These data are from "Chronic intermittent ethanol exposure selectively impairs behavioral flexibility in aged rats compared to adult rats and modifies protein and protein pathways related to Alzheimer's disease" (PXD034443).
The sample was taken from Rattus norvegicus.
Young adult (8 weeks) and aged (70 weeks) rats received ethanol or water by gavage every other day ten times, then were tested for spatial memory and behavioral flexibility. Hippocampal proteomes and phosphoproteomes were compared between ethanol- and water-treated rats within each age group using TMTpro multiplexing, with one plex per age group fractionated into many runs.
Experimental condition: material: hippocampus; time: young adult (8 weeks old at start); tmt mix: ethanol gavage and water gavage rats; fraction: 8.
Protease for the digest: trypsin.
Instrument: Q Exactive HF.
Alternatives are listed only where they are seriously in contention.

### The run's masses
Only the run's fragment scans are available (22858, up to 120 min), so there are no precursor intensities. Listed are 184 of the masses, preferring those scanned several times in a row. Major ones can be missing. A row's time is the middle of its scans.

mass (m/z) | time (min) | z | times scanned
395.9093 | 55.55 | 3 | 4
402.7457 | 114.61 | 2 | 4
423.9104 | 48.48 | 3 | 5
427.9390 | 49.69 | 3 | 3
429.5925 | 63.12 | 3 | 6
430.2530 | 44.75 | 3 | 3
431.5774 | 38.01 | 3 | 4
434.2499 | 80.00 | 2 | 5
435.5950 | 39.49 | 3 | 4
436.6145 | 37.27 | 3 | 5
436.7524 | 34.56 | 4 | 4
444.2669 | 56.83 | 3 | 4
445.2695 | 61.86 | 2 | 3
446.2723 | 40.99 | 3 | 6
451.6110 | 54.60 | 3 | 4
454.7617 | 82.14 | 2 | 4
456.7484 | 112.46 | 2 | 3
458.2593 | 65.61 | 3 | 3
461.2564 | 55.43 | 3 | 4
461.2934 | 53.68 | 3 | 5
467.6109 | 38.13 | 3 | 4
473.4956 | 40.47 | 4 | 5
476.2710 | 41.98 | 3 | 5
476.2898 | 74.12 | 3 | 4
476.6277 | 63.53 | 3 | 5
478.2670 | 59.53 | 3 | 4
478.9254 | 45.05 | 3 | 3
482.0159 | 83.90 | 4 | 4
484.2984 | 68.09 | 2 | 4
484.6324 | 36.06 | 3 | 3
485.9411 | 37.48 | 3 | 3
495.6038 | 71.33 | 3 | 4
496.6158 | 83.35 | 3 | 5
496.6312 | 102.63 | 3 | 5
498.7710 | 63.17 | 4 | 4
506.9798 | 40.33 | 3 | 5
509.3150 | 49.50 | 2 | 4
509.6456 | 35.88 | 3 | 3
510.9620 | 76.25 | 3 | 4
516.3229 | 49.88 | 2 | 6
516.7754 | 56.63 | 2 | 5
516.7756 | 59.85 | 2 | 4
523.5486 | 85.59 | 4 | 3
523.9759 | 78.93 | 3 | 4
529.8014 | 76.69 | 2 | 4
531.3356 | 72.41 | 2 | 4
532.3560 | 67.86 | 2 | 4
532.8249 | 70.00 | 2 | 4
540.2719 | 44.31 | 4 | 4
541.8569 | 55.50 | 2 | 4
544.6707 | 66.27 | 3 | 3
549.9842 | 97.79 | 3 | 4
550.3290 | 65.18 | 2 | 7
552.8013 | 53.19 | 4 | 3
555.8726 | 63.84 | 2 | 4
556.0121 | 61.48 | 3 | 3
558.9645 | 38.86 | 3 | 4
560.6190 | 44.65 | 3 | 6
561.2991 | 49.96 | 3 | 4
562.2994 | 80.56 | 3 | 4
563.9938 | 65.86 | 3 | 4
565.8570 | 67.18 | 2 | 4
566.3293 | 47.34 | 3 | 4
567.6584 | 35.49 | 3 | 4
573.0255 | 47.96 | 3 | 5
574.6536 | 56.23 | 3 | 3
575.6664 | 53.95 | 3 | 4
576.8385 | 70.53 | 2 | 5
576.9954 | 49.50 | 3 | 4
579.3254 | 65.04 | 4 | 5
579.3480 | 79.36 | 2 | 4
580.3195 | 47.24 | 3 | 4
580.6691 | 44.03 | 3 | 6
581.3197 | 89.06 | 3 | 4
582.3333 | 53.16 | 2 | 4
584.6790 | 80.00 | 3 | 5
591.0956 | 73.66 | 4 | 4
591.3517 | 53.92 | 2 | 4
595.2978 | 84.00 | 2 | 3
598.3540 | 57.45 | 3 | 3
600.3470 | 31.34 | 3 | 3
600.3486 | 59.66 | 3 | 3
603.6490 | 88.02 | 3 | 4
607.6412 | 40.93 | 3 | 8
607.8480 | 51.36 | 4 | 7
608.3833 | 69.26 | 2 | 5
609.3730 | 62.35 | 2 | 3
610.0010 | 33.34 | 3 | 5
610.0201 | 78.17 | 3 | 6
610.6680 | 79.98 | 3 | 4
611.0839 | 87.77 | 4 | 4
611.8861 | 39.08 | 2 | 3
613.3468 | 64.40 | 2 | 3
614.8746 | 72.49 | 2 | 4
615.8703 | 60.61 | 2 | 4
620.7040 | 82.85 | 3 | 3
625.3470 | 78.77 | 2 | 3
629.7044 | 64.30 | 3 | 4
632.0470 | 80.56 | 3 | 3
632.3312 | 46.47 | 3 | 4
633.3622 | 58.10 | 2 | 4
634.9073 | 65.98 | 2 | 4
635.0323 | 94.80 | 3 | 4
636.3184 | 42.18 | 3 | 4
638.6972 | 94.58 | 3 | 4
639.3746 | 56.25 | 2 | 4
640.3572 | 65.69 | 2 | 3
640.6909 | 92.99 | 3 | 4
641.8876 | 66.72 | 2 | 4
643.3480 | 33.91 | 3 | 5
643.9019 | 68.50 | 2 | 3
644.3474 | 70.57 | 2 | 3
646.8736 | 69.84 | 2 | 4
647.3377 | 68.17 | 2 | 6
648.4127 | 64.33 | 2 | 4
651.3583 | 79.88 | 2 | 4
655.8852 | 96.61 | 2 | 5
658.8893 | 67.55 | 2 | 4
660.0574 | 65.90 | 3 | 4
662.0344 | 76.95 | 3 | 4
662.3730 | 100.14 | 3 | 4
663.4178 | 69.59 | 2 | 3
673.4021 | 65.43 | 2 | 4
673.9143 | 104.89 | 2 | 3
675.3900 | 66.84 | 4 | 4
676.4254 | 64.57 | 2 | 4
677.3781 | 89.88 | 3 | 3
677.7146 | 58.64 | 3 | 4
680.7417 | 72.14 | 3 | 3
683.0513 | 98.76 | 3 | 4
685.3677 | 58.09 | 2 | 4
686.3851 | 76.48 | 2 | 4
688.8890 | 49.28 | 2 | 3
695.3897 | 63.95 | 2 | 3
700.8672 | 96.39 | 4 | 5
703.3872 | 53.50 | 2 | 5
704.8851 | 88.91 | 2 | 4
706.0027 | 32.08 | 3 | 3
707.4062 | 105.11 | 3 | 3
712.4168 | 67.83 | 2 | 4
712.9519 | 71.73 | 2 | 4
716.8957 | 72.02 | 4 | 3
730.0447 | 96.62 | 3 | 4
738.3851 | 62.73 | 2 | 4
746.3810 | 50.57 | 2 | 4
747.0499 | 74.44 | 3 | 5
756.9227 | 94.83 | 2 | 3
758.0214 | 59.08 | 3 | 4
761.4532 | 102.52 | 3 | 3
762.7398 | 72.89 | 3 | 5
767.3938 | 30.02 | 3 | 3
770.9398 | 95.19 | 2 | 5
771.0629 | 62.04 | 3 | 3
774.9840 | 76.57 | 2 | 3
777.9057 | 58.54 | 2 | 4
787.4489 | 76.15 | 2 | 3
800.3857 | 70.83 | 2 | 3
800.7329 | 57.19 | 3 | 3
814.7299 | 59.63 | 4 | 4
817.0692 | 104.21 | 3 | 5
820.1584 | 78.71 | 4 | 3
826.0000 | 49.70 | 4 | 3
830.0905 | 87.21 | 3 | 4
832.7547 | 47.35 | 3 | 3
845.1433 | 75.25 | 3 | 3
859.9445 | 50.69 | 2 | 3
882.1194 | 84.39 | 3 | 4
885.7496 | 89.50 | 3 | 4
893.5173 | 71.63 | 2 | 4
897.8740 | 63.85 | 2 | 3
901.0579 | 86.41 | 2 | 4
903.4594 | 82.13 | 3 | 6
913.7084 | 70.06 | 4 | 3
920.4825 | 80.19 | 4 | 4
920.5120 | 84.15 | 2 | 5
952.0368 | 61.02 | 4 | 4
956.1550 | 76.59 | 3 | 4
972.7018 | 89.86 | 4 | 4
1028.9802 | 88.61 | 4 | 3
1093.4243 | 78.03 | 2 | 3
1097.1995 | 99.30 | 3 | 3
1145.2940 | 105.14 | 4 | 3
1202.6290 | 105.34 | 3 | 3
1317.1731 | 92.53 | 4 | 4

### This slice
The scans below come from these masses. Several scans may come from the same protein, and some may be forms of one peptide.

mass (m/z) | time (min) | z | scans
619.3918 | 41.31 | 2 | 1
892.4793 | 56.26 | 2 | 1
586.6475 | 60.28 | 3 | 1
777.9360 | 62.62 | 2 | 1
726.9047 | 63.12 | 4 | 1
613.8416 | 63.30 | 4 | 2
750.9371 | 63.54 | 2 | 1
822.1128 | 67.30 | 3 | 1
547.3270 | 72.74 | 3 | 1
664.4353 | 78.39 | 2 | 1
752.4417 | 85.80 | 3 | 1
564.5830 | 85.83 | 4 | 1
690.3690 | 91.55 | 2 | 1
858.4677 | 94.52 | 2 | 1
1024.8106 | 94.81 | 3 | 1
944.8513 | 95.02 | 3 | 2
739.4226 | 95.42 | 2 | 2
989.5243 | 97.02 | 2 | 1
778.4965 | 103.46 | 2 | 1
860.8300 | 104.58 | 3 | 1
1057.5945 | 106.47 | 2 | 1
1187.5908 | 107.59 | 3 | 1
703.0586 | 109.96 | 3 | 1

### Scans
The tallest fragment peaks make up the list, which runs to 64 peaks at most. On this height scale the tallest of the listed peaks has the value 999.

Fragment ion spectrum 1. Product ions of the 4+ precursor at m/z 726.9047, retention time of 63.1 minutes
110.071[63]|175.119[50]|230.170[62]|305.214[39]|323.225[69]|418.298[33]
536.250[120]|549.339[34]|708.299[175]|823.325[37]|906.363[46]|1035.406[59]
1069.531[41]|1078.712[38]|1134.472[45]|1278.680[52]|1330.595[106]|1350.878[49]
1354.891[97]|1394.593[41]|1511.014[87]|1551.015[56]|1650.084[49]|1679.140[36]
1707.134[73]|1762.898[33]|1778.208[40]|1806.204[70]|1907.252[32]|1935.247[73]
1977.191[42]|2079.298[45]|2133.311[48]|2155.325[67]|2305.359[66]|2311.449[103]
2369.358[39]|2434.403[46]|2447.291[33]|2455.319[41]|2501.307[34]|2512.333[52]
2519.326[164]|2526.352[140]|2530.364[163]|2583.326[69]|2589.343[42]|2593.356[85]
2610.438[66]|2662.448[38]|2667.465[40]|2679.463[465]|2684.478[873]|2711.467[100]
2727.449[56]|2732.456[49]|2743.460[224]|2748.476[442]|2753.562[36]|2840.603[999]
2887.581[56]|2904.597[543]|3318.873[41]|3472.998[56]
Assignment: (tmtpro)-IK(tmtpro)VEK(tmtpro)PVVEM(ox)DGDEMTR
ID confidence: very likely
Assignments: 175.12: y1, 305.21: whole tag, 418.30: b1, 536.25: y4, 708.30: y6, 823.33: y7, 906.36: y8-CH4SO, 1035.41: y9-CH4SO, 1078.71: b4, 1134.47: y10-CH4SO, 1330.60: y12-CH4SO, 1394.59: y12, 1511.01: b5, 1679.14: a7, 1707.13: b7, 1762.90: y13-CH4SO, 1778.21: a8, 1806.20: b8, 1907.25: a9, 1935.25: b9, 2133.31: b11-CH4SO, 2305.36: b13-CH4SO, 2369.36: b13, 2434.40: b14-CH4SO, 2904.60: parent

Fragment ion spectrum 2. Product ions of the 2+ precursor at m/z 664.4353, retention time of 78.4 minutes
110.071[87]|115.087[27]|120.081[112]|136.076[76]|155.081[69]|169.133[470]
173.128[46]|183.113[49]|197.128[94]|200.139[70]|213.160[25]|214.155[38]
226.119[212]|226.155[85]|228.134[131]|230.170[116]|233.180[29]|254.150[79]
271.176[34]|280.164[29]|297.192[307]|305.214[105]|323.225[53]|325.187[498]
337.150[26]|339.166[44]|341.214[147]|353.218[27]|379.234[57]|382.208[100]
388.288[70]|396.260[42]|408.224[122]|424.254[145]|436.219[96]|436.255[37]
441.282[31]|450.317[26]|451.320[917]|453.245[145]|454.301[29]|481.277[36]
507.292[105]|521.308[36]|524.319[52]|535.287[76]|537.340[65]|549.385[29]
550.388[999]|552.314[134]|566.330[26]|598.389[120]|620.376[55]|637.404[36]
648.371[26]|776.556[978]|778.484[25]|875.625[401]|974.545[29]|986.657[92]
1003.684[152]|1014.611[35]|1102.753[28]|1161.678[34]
Assignment: AGPVQVLIVK(tmtpro)
ID confidence: near certain
Assignments: 155.08: internal GP, 169.13: internal PV-CO, 197.13: internal PV, 200.14: internal VQ-CO, 213.16: internal VL, 226.12: b3, 228.13: internal VQ, 254.15: internal GPV, 297.19: a4, 305.21: whole tag, 325.19: b4, 382.21: internal GPVQ, 424.25: internal PVQV, 436.22: b5-NH3, 451.32: y1, 453.25: b5, 454.30: internal QVLI, 524.32: a6, 535.29: b6-NH3, 537.34: internal PVQVL, 550.39: y2, 552.31: b6, 648.37: b7-NH3, 776.56: y4, 778.48: b8, 875.63: y5, 986.66: y6-NH3, 1003.68: y6, 1102.75: y7

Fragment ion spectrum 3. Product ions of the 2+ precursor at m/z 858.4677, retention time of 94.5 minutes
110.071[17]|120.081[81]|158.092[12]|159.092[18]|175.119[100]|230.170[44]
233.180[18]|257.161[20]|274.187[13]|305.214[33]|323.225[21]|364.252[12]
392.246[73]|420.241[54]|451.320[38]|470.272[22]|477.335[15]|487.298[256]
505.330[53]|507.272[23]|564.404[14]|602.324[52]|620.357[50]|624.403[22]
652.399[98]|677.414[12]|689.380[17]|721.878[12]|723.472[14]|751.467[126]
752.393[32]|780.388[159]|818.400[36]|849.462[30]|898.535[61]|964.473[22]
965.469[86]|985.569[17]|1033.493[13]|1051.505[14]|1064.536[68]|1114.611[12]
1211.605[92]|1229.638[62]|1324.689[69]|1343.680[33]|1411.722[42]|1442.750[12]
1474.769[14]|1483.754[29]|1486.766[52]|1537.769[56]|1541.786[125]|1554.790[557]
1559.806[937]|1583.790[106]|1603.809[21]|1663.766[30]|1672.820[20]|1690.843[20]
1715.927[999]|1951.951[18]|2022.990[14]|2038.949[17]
Assignment: (tmtpro)-SLFVFSEDNVVR
ID confidence: near certain
Assignments: 120.08: imm F, 158.09: y1-NH3, 175.12: y1, 257.16: y2-NH3, 274.19: y2, 305.21: whole tag, 364.25: a1, 392.25: b1, 470.27: y4-NH3, 477.34: a2, 487.30: y4, 505.33: b2, 602.32: y5, 624.40: a3, 652.40: b3, 723.47: a4, 751.47: b4, 818.40: y7, 849.46: parent-H2O++, 898.54: b5, 965.47: y8, 985.57: b6, 1064.54: y9, 1114.61: b7, 1211.61: y10, 1229.64: b8, 1324.69: y11, 1343.68: b9, 1442.75: b10, 1715.93: parent

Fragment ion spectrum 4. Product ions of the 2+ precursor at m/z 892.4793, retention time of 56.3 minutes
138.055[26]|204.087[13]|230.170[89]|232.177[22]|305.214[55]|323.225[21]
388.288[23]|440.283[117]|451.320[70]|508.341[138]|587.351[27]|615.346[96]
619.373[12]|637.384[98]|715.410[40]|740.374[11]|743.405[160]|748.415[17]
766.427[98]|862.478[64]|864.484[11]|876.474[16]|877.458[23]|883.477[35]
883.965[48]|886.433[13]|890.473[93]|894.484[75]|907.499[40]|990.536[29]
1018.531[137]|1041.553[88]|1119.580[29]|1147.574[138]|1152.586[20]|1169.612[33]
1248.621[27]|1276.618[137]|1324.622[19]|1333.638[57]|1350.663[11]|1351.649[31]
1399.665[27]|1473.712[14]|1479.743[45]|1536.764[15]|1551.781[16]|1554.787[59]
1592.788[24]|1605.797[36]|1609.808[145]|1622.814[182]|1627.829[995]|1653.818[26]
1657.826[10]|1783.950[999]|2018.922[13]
Assignment: (tmtpro)-YFQFQEEGK(tmtpro)
ID confidence: near certain
Assignments: 305.21: whole tag, 440.28: a1, 451.32: y1, 508.34: y2, 587.35: a2, 615.35: b2, 619.37: y3-H2O, 637.38: y3, 715.41: a3, 743.41: b3, 748.42: y4-H2O, 766.43: y4, 862.48: a4, 876.47: y5-H2O, 877.46: y5-NH3, 883.48: parent-H2O++, 883.97: parent-NH3++, 890.47: b4, 894.48: y5, 990.54: a5, 1018.53: b5, 1041.55: y6, 1119.58: a6, 1147.57: b6, 1152.59: y7-NH3, 1169.61: y7, 1248.62: a7, 1276.62: b7, 1333.64: b8, 1783.95: parent

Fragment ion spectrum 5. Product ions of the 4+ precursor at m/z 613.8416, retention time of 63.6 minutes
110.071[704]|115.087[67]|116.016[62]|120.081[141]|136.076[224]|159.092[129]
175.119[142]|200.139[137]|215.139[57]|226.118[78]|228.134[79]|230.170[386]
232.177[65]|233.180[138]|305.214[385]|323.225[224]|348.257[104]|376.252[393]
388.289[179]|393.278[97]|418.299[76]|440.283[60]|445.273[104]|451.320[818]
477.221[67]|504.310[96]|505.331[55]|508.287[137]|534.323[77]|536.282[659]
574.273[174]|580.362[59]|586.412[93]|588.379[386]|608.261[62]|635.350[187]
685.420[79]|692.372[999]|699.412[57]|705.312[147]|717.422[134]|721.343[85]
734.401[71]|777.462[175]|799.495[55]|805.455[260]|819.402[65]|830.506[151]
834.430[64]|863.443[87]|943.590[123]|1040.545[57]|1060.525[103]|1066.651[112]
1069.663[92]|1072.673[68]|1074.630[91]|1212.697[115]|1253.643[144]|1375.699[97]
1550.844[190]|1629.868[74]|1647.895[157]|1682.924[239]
Assignment: (tmtpro)-AC(cam)VGLPPQNHMLLEHK(tmtpro)
ID confidence: near certain
Assignments: 110.07: imm H, 226.12: internal PQ, 305.21: whole tag, 348.26: a1, 376.25: b1, 451.32: y1, 477.22: internal PQNH, 508.29: a2, 536.28: b2, 574.27: internal PPQNH, 588.38: y2, 608.26: internal PQNHM, 635.35: b3, 692.37: b4, 699.41: y3-H2O, 705.31: internal PPQNHM, 717.42: y3, 721.34: internal PQNHML, 777.46: a5, 805.46: b5, 830.51: y4, 943.59: y5, 1074.63: y6, 1550.84: y10, 1647.90: y11

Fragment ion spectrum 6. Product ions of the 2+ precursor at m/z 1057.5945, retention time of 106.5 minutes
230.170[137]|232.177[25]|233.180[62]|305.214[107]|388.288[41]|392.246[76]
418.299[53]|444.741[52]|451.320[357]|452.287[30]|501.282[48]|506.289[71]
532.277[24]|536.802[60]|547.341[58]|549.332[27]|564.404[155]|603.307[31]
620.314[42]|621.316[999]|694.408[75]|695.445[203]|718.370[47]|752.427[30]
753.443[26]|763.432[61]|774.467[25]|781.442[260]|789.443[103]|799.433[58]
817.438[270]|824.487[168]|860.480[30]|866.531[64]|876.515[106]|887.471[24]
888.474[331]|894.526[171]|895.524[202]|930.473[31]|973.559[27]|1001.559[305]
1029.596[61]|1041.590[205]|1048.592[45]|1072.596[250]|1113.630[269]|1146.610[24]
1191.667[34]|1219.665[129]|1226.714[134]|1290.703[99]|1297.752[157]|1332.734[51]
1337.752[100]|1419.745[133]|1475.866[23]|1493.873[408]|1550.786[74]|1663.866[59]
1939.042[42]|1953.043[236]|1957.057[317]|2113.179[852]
Assignment: (tmtpro)-SNDPVALAFAEMLK(tmtpro)
ID confidence: near certain
Assignments: 305.21: whole tag, 392.25: b1, 451.32: y1, 452.29: internal PVALA, 506.29: b2, 564.40: y2, 603.31: b3-H2O, 621.32: b3, 695.45: y3, 718.37: b4, 789.44: a5, 799.43: b5-H2O, 817.44: b5, 824.49: y4, 860.48: a6, 888.47: b6, 895.52: y5, 973.56: a7, 1001.56: b7, 1048.59: parent-H2O++, 1072.60: b8, 1113.63: y7, 1191.67: a9, 1219.67: b9, 1226.71: y8, 1290.70: b10, 1297.75: y9, 1419.75: b11, 1475.87: y11-H2O, 1493.87: y11, 1550.79: b12, 1663.87: b13

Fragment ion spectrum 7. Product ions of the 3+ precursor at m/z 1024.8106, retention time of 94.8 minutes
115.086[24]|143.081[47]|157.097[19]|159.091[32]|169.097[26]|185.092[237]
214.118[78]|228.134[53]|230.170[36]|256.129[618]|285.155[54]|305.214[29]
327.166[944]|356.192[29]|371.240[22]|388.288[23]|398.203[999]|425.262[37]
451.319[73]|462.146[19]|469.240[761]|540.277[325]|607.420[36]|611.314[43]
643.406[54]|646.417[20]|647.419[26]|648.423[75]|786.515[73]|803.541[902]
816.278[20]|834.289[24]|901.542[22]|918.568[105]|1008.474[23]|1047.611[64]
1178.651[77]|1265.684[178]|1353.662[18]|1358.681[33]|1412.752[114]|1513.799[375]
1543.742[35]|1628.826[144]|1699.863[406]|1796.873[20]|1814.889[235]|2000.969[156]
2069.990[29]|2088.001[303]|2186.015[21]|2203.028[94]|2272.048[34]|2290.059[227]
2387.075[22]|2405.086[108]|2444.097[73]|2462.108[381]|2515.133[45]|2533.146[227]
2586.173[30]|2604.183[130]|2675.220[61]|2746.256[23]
Assignment: (ac)-AAAAAAAAGDSDSWDADTFSMEDPVRK(tmtpro)
ID confidence: near certain
Assignments: 115.09: internal AA-CO, 143.08: internal AA, 157.10: a2, 159.09: imm W, 185.09: b2, 214.12: internal AAA, 228.13: a3, 256.13: b3, 285.16: internal AAAA, 305.21: whole tag, 327.17: b4, 398.20: b5, 451.32: y1, 469.24: b6, 540.28: b7, 607.42: y2, 611.31: b8, 786.52: y4-NH3, 803.54: y4, 901.54: y5-NH3, 918.57: y5, 1047.61: y6, 1178.65: y7, 1265.68: y8, 1412.75: y9, 1513.80: y10, 1628.83: y11, 1699.86: y12, 1796.87: y13-H2O, 1814.89: y13, 2000.97: y14, 2069.99: y15-H2O, 2088.00: y15, 2186.02: y16-NH3, 2203.03: y16, 2272.05: y17-H2O, 2290.06: y17, 2387.08: y18-H2O, 2405.09: y18, 2444.10: y19-H2O, 2462.11: y19, 2515.13: y20-H2O, 2533.15: y20, 2586.17: y21-H2O, 2604.18: y21, 2675.22: y22, 2746.26: y23

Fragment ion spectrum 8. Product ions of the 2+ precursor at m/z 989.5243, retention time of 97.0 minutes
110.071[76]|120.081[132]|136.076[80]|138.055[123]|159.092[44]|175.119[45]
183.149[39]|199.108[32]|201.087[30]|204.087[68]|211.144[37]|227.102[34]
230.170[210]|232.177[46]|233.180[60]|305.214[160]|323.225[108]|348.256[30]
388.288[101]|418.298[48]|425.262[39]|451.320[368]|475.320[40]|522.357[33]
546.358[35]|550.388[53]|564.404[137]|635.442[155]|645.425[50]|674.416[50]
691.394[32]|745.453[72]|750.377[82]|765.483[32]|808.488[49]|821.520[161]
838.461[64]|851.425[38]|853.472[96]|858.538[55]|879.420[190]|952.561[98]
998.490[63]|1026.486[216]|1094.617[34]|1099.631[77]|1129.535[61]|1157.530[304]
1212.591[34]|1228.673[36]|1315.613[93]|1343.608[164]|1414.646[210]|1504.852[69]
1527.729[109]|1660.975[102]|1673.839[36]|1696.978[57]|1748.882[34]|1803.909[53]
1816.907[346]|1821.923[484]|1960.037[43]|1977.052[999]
Assignment: (ac)-C(cam)DK(tmtpro)EFMWALK(tmtpro)
ID confidence: near certain
Assignments: 120.08: imm F, 159.09: imm W, 305.21: whole tag, 451.32: y1, 564.40: y2, 635.44: y3, 750.38: b3, 821.52: y4, 851.43: a4, 879.42: b4, 952.56: y5, 998.49: a5, 1026.49: b5, 1099.63: y6, 1129.54: a6, 1157.53: b6, 1228.67: y7, 1315.61: a7, 1343.61: b7, 1414.65: b8, 1527.73: b9, 1660.98: y8

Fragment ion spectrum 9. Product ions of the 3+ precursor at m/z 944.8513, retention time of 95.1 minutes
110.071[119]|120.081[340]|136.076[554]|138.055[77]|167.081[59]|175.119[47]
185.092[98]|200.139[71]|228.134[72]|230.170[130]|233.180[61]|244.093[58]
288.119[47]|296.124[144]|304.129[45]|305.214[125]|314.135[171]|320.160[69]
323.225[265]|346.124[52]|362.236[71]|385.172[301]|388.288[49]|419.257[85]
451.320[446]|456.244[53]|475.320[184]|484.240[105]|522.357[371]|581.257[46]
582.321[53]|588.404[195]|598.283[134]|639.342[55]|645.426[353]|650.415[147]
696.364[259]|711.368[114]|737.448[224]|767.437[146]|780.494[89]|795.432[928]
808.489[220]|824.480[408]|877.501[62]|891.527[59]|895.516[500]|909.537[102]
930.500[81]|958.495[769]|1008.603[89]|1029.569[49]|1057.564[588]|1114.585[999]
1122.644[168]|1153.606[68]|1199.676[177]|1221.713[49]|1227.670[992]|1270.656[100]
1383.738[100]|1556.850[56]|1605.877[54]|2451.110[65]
Assignment: (tmtpro)-NYGGVYVGLPSEAVNIASSQAK(tmtpro)
ID confidence: near certain
Assignments: 136.08: imm Y, 167.08: internal PS-H2O, 185.09: internal PS, 200.14: internal NI-CO, 228.13: internal NI, 288.12: internal SEA, 296.12: internal PSE-H2O, 305.21: whole tag, 314.14: internal PSE, 320.16: internal GVY, 385.17: internal PSEA, 419.26: b1, 451.32: y1, 484.24: internal PSEAV, 522.36: y2, 582.32: b2, 598.28: internal PSEAVN, 639.34: b3, 650.42: y3, 696.36: b4, 737.45: y4, 767.44: a5, 795.43: b5, 824.48: y5, 877.50: y6-H2O, 895.52: y6, 930.50: a6, 958.50: b6, 1008.60: y7, 1029.57: a7, 1057.56: b7, 1114.59: b8, 1122.64: y8, 1199.68: a9, 1221.71: y9, 1227.67: b9, 1605.88: y13

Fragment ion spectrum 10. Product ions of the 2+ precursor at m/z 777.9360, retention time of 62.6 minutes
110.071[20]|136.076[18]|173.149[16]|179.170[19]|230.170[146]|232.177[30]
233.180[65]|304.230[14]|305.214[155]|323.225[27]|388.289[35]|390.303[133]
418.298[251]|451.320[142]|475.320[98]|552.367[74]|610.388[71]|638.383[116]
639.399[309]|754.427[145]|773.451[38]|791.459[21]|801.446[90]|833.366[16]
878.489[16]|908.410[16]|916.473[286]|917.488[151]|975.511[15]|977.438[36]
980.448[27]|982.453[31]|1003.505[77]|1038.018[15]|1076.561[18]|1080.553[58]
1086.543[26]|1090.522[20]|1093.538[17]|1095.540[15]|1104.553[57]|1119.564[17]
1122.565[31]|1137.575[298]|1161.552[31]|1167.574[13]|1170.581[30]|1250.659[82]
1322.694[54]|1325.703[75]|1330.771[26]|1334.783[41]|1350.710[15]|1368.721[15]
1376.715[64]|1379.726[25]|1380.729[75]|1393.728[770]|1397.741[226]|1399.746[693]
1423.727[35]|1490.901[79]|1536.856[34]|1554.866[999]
Assignment: (tmtpro)-IGYYDSTK(tmtpro)
ID confidence: near certain
Assignments: 136.08: imm Y, 305.21: whole tag, 390.30: a1, 418.30: b1, 451.32: y1, 475.32: b2, 552.37: y2, 610.39: a3, 638.38: b3, 639.40: y3, 754.43: y4, 773.45: a4, 801.45: b4, 916.47: b5, 917.49: y5, 975.51: a6, 1003.51: b6, 1076.56: a7, 1080.55: y6, 1086.54: b7-H2O, 1104.55: b7, 1119.56: y7-H2O, 1137.58: y7, 1554.87: parent

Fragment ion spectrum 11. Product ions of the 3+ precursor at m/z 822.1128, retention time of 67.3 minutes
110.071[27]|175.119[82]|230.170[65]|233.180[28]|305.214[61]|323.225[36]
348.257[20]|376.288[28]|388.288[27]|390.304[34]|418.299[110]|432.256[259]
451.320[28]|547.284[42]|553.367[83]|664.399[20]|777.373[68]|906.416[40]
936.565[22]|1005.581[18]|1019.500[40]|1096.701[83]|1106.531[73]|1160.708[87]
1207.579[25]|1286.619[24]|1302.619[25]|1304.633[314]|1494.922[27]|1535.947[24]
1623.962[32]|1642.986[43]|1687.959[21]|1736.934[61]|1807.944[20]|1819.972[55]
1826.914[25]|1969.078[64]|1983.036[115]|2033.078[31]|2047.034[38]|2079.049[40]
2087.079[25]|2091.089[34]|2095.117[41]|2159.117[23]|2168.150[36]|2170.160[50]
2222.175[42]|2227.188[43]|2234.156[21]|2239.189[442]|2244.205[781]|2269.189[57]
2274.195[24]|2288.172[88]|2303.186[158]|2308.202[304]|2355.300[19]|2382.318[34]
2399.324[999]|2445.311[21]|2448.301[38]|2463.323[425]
Assignment: (tmtpro)-LYM(ox)K(tmtpro)PTSLETEDGSIR
ID confidence: near certain
Assignments: 175.12: y1, 305.21: whole tag, 390.30: a1, 418.30: b1, 432.26: y4, 547.28: y5, 553.37: a2, 664.40: b3-CH4SO, 777.37: y7, 906.42: y8, 1019.50: y9, 1096.70: b4-CH4SO, 1106.53: y10, 1160.71: b4, 1207.58: y11, 1286.62: y12-H2O, 1304.63: y12, 1494.92: b8-CH4SO, 1623.96: b9-CH4SO, 1687.96: b9, 1736.93: y13, 1819.97: y14-CH4SO, 1969.08: b12-CH4SO, 1983.04: y15-CH4SO, 2033.08: b12, 2047.03: y15, 2159.12: b14-H2O

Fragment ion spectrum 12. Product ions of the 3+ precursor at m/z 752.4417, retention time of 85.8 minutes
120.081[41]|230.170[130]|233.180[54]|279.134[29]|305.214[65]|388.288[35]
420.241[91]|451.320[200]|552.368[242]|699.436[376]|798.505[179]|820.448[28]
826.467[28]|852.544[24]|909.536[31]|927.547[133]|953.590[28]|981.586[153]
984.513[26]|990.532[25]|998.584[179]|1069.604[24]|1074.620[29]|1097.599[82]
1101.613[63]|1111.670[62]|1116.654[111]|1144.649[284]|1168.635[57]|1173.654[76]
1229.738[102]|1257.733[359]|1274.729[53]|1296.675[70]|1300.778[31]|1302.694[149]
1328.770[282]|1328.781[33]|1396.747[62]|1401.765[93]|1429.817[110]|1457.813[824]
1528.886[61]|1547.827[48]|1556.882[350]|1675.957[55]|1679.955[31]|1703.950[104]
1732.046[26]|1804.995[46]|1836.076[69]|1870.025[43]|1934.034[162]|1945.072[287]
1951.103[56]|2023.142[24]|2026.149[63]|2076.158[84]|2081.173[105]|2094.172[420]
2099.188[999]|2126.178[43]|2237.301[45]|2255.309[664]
Assignment: (tmtpro)-DK(tmtpro)EYLAEVFTK(tmtpro)
ID confidence: near certain
Assignments: 120.08: imm F, 305.21: whole tag, 420.24: b1, 451.32: y1, 552.37: y2, 699.44: y3, 798.51: y4, 852.54: b2, 909.54: y5-H2O, 927.55: y5, 953.59: a3, 981.59: b3, 998.58: y6, 1111.67: y7, 1116.65: a4, 1144.65: b4, 1229.74: a5, 1257.73: b5, 1274.73: y8, 1300.78: a6, 1328.77: b6, 1429.82: a7, 1457.81: b7, 1528.89: a8, 1556.88: b8, 1675.96: a9, 1703.95: b9, 1805.00: b10, 1836.08: y10, 2255.31: parent

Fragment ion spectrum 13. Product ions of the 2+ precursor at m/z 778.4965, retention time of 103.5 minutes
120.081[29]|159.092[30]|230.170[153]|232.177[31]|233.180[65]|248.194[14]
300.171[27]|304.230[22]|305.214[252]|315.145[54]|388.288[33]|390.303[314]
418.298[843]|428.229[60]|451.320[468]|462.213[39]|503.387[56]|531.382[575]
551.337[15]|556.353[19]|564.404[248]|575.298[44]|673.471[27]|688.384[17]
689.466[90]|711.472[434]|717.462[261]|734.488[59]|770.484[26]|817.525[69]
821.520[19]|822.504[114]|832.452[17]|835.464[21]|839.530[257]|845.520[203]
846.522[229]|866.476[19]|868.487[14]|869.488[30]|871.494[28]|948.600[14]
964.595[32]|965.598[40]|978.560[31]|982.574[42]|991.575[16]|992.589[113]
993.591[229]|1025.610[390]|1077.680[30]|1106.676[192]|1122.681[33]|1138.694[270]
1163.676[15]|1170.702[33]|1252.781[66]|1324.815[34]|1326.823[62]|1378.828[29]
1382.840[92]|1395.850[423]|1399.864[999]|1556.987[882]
Assignment: (tmtpro)-IIWQFIK(tmtpro)
ID confidence: near certain
Assignments: 120.08: imm F, 159.09: imm W, 300.17: internal IW, 305.21: whole tag, 315.15: internal WQ, 390.30: a1, 418.30: b1, 428.23: internal IWQ, 451.32: y1, 462.21: internal WQF, 503.39: a2, 531.38: b2, 564.40: y2, 575.30: internal IWQF, 689.47: a3, 711.47: y3, 717.46: b3, 817.53: a4, 821.52: y4-H2O, 822.50: y4-NH3, 839.53: y4, 845.52: b4, 964.60: a5, 992.59: b5, 1025.61: y5, 1138.69: y6

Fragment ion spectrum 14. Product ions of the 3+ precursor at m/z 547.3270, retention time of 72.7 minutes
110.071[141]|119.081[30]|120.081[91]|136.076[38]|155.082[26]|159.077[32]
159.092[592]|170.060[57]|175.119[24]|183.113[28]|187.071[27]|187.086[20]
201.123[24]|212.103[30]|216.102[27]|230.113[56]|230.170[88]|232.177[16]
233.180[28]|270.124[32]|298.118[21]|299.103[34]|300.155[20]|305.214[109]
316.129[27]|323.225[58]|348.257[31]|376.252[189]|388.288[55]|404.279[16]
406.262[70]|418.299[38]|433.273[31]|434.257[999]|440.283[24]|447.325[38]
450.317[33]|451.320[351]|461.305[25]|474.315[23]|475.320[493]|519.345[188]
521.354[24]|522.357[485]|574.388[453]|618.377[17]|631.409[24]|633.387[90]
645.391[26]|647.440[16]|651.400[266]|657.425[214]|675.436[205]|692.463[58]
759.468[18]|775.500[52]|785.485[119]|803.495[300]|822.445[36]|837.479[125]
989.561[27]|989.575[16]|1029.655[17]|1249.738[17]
Assignment: (tmtpro)-AVVTQWEAK(tmtpro)
ID confidence: near certain
Assignments: 159.09: imm W, 183.11: internal VT-H2O, 201.12: internal VT, 212.10: internal TQ-H2O, 230.11: internal TQ, 298.12: internal WE-H2O, 305.21: whole tag, 316.13: internal WE, 348.26: a1, 376.25: b1, 447.33: a2, 451.32: y1, 475.32: b2, 522.36: y2, 574.39: b3, 633.39: y3-H2O, 647.44: a4, 651.40: y3, 657.43: b4-H2O, 675.44: b4, 775.50: a5, 785.49: b5-H2O, 803.50: b5, 837.48: y4, 989.58: b6

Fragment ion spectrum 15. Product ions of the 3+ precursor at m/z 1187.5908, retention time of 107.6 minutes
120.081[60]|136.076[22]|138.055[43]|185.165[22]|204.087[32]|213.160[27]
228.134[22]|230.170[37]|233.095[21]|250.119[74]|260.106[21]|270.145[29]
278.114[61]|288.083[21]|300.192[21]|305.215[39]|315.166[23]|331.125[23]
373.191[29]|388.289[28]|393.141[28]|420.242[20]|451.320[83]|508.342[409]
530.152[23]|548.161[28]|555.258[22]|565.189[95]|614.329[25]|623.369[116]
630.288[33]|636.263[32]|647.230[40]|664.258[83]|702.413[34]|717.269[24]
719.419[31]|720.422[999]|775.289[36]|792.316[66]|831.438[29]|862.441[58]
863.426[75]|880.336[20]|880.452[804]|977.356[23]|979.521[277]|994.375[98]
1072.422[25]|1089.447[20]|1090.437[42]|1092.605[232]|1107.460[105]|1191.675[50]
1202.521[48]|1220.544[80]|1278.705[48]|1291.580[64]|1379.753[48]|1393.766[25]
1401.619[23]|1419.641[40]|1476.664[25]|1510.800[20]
Assignment: NYDGDVQSDILAQGFGSLGLMTSVLVC(cam)PDGK(tmtpro)
ID confidence: near certain
Assignments: 120.08: imm F, 136.08: imm Y, 185.17: internal VL-CO, 213.16: internal VL, 228.13: internal VQ, 233.10: internal MT, 250.12: a2, 260.11: b2-H2O, 278.11: b2, 288.08: internal DGD, 300.19: internal SVL, 305.22: whole tag, 315.17: internal VQS, 331.13: internal QSD, 373.19: internal LVC(cam), 393.14: b3, 451.32: y1, 508.34: y2, 548.16: b5-NH3, 565.19: b5, 623.37: y3, 636.26: a6, 647.23: b6-NH3, 664.26: b6, 702.41: y4-H2O, 720.42: y4, 775.29: b7-NH3, 792.32: b7, 862.44: y5-H2O, 863.43: y5-NH3, 880.45: y5, 977.36: b9-NH3, 979.52: y6, 994.38: b9, 1089.45: b10-H2O, 1090.44: b10-NH3, 1092.61: y7, 1107.46: b10, 1191.68: y8, 1220.54: b11, 1278.71: y9, 1291.58: b12, 1379.75: y10, 1401.62: b13-H2O, 1419.64: b13, 1476.66: b14, 1510.80: y11

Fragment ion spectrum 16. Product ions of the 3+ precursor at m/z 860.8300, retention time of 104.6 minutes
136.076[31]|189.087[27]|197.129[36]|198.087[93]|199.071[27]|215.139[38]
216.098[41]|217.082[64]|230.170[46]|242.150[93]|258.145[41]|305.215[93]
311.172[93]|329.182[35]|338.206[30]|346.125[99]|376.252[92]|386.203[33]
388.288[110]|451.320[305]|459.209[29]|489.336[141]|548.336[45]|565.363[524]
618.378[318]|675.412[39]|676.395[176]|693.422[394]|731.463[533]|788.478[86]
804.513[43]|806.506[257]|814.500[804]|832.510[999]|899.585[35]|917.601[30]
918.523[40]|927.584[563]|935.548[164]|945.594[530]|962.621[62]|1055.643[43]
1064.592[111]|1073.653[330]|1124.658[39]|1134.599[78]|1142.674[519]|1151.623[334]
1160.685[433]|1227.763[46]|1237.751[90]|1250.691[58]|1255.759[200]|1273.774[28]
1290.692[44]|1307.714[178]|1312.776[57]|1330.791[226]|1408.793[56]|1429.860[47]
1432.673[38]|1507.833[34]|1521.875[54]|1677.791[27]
Assignment: (tmtpro)-AIELTLQSLGVSEELQNK(tmtpro)
ID confidence: near certain
Assignments: 189.09: internal SE-CO, 197.13: internal LT-H2O, 198.09: internal QS-H2O, 199.07: internal SE-H2O, 215.14: internal LT, 216.10: internal QS, 217.08: internal SE, 242.15: internal LQ, 258.15: internal SLG, 305.22: whole tag, 311.17: internal LQS-H2O, 329.18: internal LQS, 346.13: internal SEE, 376.25: b1, 386.20: internal QSLG, 451.32: y1, 459.21: internal SEEL, 489.34: b2, 548.34: y2-NH3, 565.36: y2, 618.38: b3, 675.41: y3-H2O, 676.40: y3-NH3, 693.42: y3, 731.46: b4, 804.51: a5, 806.51: y4, 814.50: b5-H2O, 832.51: b5, 917.60: a6, 918.52: y5-NH3, 927.58: b6-H2O, 935.55: y5, 945.59: b6, 1055.64: b7-H2O, 1064.59: y6, 1073.65: b7, 1134.60: y7-NH3, 1142.67: b8-H2O, 1151.62: y7, 1160.69: b8, 1250.69: y8, 1255.76: b9-H2O, 1273.77: b9, 1290.69: y9-NH3, 1307.71: y9, 1312.78: b10-H2O, 1330.79: b10, 1429.86: b11, 1507.83: y11

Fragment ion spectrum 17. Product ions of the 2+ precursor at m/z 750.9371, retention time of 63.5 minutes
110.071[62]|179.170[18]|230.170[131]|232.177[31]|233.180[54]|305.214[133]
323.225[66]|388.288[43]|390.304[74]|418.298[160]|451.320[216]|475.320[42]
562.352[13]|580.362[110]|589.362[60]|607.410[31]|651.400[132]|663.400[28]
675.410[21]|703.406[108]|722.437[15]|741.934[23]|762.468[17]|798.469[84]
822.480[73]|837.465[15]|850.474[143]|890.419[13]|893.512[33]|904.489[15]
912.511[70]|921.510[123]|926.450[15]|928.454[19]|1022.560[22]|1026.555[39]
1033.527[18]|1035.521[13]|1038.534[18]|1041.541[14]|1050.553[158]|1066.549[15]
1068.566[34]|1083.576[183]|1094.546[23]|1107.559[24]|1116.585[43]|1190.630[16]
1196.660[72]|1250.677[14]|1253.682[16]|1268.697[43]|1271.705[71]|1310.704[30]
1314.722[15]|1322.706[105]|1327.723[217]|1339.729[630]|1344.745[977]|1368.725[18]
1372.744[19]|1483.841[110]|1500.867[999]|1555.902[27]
Assignment: (tmtpro)-LGNNFAEK(tmtpro)
ID confidence: near certain
Assignments: 305.21: whole tag, 390.30: a1, 418.30: b1, 451.32: y1, 475.32: b2, 562.35: y2-H2O, 580.36: y2, 589.36: b3, 651.40: y3, 675.41: a4, 703.41: b4, 741.93: parent-H2O++, 798.47: y4, 822.48: a5, 850.47: b5, 893.51: a6, 904.49: b6-NH3, 912.51: y5, 921.51: b6, 1022.56: a7, 1026.56: y6, 1033.53: b7-NH3, 1050.55: b7, 1066.55: y7-NH3, 1083.58: y7, 1500.87: parent

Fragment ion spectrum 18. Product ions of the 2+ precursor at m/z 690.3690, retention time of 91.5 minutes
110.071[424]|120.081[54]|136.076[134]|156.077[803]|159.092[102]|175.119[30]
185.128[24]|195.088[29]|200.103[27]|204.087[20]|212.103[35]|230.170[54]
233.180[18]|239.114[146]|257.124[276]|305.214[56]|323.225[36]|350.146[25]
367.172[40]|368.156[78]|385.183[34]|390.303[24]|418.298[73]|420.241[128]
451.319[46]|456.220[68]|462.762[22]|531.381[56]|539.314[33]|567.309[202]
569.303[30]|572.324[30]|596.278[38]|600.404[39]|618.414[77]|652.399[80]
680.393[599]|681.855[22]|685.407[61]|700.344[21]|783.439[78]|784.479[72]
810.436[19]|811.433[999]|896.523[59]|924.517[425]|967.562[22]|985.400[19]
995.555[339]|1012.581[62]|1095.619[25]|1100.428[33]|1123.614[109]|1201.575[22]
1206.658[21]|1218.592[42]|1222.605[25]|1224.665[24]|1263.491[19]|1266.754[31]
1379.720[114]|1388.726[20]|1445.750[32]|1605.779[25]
Assignment: (tmtpro)-DFLMLAQTH
ID confidence: near certain
Assignments: 110.07: imm H, 120.08: imm F, 156.08: y1, 185.13: internal LA, 200.10: internal AQ, 239.11: y2-H2O, 257.12: y2, 305.21: whole tag, 367.17: y3-H2O, 368.16: y3-NH3, 385.18: y3, 420.24: b1, 456.22: y4, 539.31: a2, 567.31: b2, 569.30: y5, 652.40: a3, 680.39: b3, 681.86: parent-NH3++, 700.34: y6, 783.44: a4, 811.43: b4, 896.52: a5, 924.52: b5, 967.56: a6, 995.56: b6, 1095.62: a7, 1123.61: b7, 1206.66: b8-H2O, 1224.67: b8

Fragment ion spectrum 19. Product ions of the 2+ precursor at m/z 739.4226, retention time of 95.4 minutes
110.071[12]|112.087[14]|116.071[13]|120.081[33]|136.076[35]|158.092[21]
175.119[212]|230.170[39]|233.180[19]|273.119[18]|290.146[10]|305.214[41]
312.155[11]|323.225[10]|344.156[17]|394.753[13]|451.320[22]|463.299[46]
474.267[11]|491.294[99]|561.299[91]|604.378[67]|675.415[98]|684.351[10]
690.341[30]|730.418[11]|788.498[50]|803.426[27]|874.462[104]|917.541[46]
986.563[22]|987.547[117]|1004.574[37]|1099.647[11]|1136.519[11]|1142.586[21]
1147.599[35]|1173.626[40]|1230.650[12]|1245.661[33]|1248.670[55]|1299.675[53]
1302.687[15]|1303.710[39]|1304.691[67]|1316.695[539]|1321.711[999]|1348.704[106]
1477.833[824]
Assignment: (tmtpro)-WIAIESLADR
ID confidence: near certain
Assignments: 112.09: imm R-NH3, 158.09: y1-NH3, 175.12: y1, 273.12: y2-NH3, 290.15: y2, 305.21: whole tag, 344.16: y3-NH3, 463.30: a1, 474.27: y4, 491.29: b1, 561.30: y5, 604.38: b2, 675.42: b3, 690.34: y6, 730.42: parent-H2O++, 788.50: b4, 803.43: y7, 874.46: y8, 917.54: b5, 986.56: b6-H2O, 987.55: y9, 1004.57: b6, 1099.65: b7-H2O, 1303.71: b9, 1477.83: parent

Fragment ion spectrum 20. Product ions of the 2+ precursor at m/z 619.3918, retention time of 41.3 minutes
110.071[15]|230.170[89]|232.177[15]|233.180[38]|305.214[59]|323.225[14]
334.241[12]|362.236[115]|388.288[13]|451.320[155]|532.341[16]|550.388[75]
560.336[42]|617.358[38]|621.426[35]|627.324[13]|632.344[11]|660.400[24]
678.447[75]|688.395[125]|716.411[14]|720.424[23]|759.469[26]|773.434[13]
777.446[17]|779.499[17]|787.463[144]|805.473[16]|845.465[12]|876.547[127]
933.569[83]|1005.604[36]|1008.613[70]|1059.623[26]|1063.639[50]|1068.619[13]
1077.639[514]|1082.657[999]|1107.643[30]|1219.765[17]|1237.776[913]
Assignment: (tmtpro)-GPTGAVK(tmtpro)
ID confidence: near certain
Assignments: 305.21: whole tag, 334.24: a1, 362.24: b1, 451.32: y1, 532.34: a3, 550.39: y2, 560.34: b3, 617.36: b4, 621.43: y3, 660.40: a5, 678.45: y4, 688.40: b5, 759.47: a6, 779.50: y5, 787.46: b6, 876.55: y6, 1237.78: parent

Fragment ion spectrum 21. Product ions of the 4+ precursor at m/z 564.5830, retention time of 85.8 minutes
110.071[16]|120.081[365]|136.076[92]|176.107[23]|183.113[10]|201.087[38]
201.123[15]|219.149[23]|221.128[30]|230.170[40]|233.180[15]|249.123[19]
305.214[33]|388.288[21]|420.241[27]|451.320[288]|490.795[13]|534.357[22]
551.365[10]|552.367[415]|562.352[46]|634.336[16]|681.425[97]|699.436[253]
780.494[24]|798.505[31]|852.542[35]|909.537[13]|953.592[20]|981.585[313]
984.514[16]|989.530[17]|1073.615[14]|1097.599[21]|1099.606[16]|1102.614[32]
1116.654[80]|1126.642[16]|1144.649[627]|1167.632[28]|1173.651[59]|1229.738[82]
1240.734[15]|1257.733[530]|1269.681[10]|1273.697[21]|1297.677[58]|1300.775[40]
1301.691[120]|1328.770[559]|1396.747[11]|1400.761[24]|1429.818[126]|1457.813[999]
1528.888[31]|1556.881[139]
Same neutral mass as scan 12, in a different charge state and at about the same time. The peaks in common include that scan's b5, b6, b7, b8, y1, y2, y3 and y4.
Assignment: (tmtpro)-DK(tmtpro)EYLAEVFTK(tmtpro)
ID confidence: near certain
Assignments: 120.08: imm F, 136.08: imm Y, 201.09: internal AE, 221.13: internal FT-CO, 249.12: internal FT, 305.21: whole tag, 420.24: b1, 451.32: y1, 490.80: y6-H2O++, 534.36: y2-H2O, 552.37: y2, 562.35: internal K(tmtpro)E, 681.43: y3-H2O, 699.44: y3, 780.49: y4-H2O, 798.51: y4, 852.54: b2, 909.54: y5-H2O, 953.59: a3, 981.59: b3, 1116.65: a4, 1126.64: b4-H2O, 1144.65: b4, 1229.74: a5, 1257.73: b5, 1300.78: a6, 1328.77: b6, 1429.82: a7, 1457.81: b7, 1528.89: a8, 1556.88: b8

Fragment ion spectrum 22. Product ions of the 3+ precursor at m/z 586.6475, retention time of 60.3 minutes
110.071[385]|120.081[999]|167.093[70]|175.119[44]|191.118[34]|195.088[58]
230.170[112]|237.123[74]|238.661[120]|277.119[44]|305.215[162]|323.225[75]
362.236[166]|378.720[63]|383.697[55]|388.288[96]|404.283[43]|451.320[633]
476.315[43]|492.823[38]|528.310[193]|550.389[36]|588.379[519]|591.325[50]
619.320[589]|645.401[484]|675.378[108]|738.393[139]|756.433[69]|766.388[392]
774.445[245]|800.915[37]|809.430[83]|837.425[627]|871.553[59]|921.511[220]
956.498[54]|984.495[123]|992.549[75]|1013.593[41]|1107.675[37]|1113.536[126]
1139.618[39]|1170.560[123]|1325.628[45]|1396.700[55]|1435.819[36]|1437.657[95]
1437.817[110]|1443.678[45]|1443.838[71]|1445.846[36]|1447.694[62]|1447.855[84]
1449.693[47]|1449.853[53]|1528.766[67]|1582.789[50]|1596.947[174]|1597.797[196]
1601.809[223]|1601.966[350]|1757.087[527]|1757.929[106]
Assignment: (tmtpro)-GPC(cam)FAFEGHK(tmtpro)
ID confidence: near certain
Assignments: 110.07: imm H, 120.08: imm F, 167.09: internal GH-CO, 195.09: internal GH, 277.12: internal FE, 305.22: whole tag, 362.24: b1, 378.72: y4-H2O++, 451.32: y1, 588.38: y2, 591.33: a3, 619.32: b3, 645.40: y3, 738.39: a4, 756.43: y4-H2O, 766.39: b4, 774.45: y4, 809.43: a5, 837.43: b5, 921.51: y5, 956.50: a6, 984.50: b6, 992.55: y6, 1113.54: b7, 1139.62: y7, 1170.56: b8, 1396.70: y9, 1757.93: parent

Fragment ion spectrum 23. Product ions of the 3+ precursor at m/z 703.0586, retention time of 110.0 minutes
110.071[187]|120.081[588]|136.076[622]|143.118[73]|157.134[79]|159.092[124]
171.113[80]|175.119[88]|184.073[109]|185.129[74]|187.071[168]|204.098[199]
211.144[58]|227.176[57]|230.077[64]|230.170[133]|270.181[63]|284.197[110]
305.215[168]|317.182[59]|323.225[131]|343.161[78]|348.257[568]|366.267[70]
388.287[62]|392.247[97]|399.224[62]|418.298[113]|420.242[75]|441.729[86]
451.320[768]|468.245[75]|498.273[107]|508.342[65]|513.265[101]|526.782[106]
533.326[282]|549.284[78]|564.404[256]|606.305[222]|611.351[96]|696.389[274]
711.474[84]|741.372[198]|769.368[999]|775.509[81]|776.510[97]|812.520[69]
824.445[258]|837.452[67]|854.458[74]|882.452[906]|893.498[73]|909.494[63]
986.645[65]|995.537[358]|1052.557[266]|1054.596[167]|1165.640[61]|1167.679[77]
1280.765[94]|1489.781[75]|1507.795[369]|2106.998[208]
Assignment: (tmtpro)-EDGYLLGLDNLIGILAN
ID confidence: near certain
Assignments: 136.08: imm Y, 187.07: y2-NH3, 204.10: y2, 284.20: internal LLG, 305.22: whole tag, 317.18: y3, 343.16: internal LDN, 399.22: internal LGLD, 549.28: b2, 606.31: b3, 741.37: a4, 769.37: b4, 854.46: a5, 882.45: b5, 995.54: b6, 1052.56: b7, 1165.64: b8, 1489.78: b11-H2O, 1507.80: b11

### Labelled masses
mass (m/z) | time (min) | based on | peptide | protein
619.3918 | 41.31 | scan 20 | (tmtpro)-GPTGAVK(tmtpro) | C7h12orf75
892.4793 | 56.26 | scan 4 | (tmtpro)-YFQFQEEGK(tmtpro) | Arpc2
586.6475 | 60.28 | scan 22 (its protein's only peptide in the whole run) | (tmtpro)-GPC(cam)FAFEGHK(tmtpro) | Vps11 (rests on one peptide)
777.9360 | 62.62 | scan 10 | (tmtpro)-IGYYDSTK(tmtpro) | Gabbr1
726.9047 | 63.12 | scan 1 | (tmtpro)-IK(tmtpro)VEK(tmtpro)PVVEM(ox)DGDEMTR | Idh2
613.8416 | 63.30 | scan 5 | (tmtpro)-AC(cam)VGLPPQNHMLLEHK(tmtpro) | Isyna1
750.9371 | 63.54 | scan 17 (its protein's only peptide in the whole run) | (tmtpro)-LGNNFAEK(tmtpro) | Nsg1 (rests on one peptide)
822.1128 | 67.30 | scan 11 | (tmtpro)-LYM(ox)K(tmtpro)PTSLETEDGSIR | Elp2
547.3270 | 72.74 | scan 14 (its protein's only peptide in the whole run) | (tmtpro)-AVVTQWEAK(tmtpro) | Gkap1 (rests on one peptide)
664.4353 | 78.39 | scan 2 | AGPVQVLIVK(tmtpro) | Atl1
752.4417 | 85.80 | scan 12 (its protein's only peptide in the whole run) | (tmtpro)-DK(tmtpro)EYLAEVFTK(tmtpro) | Dmac2l (rests on one peptide)
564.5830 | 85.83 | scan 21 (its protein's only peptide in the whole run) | (tmtpro)-DK(tmtpro)EYLAEVFTK(tmtpro) | Dmac2l (rests on one peptide)
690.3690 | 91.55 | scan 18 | (tmtpro)-DFLMLAQTH | Osbp
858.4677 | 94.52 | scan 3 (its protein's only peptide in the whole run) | (tmtpro)-SLFVFSEDNVVR | Cacna1b (rests on one peptide)
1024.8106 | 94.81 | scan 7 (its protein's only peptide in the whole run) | (ac)-AAAAAAAAGDSDSWDADTFSMEDPVRK(tmtpro) | Eif3j (rests on one peptide)
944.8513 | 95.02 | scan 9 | (tmtpro)-NYGGVYVGLPSEAVNIASSQAK(tmtpro) | C7h12orf75
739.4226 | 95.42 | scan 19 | (tmtpro)-WIAIESLADR | Mertk
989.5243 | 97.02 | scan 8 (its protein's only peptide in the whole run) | (ac)-C(cam)DK(tmtpro)EFMWALK(tmtpro) | Mtpn (rests on one peptide)
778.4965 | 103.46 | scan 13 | (tmtpro)-IIWQFIK(tmtpro) | Idh2
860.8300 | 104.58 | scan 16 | (tmtpro)-AIELTLQSLGVSEELQNK(tmtpro) | Mertk
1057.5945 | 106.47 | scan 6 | (tmtpro)-SNDPVALAFAEMLK(tmtpro) | Tmod2
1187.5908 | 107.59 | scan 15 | NYDGDVQSDILAQGFGSLGLMTSVLVC(cam)PDGK(tmtpro) | Idh2
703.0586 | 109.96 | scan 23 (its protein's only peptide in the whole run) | (tmtpro)-EDGYLLGLDNLIGILAN | Itpka (rests on one peptide)

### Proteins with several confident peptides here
- Scans 1, 13 and 15: 3 peptides of Isocitrate dehydrogenase [NADP], mitochondrial (Idh2, P56574). These scans cover residues 44-67 and 310-340 of its 452 residues.
- Scans 9 and 20: 2 peptides of Similar to human chromosome 12 open reading frame 75 (C7h12orf75, A0A0G2KB69). These scans cover residues 16-22 and 37-58 of its 63 residues.
- Scans 16 and 19: 2 peptides of Tyrosine-protein kinase Mer (Mertk, P57097). These scans cover residues 554-571 and 761-770 of its 994 residues.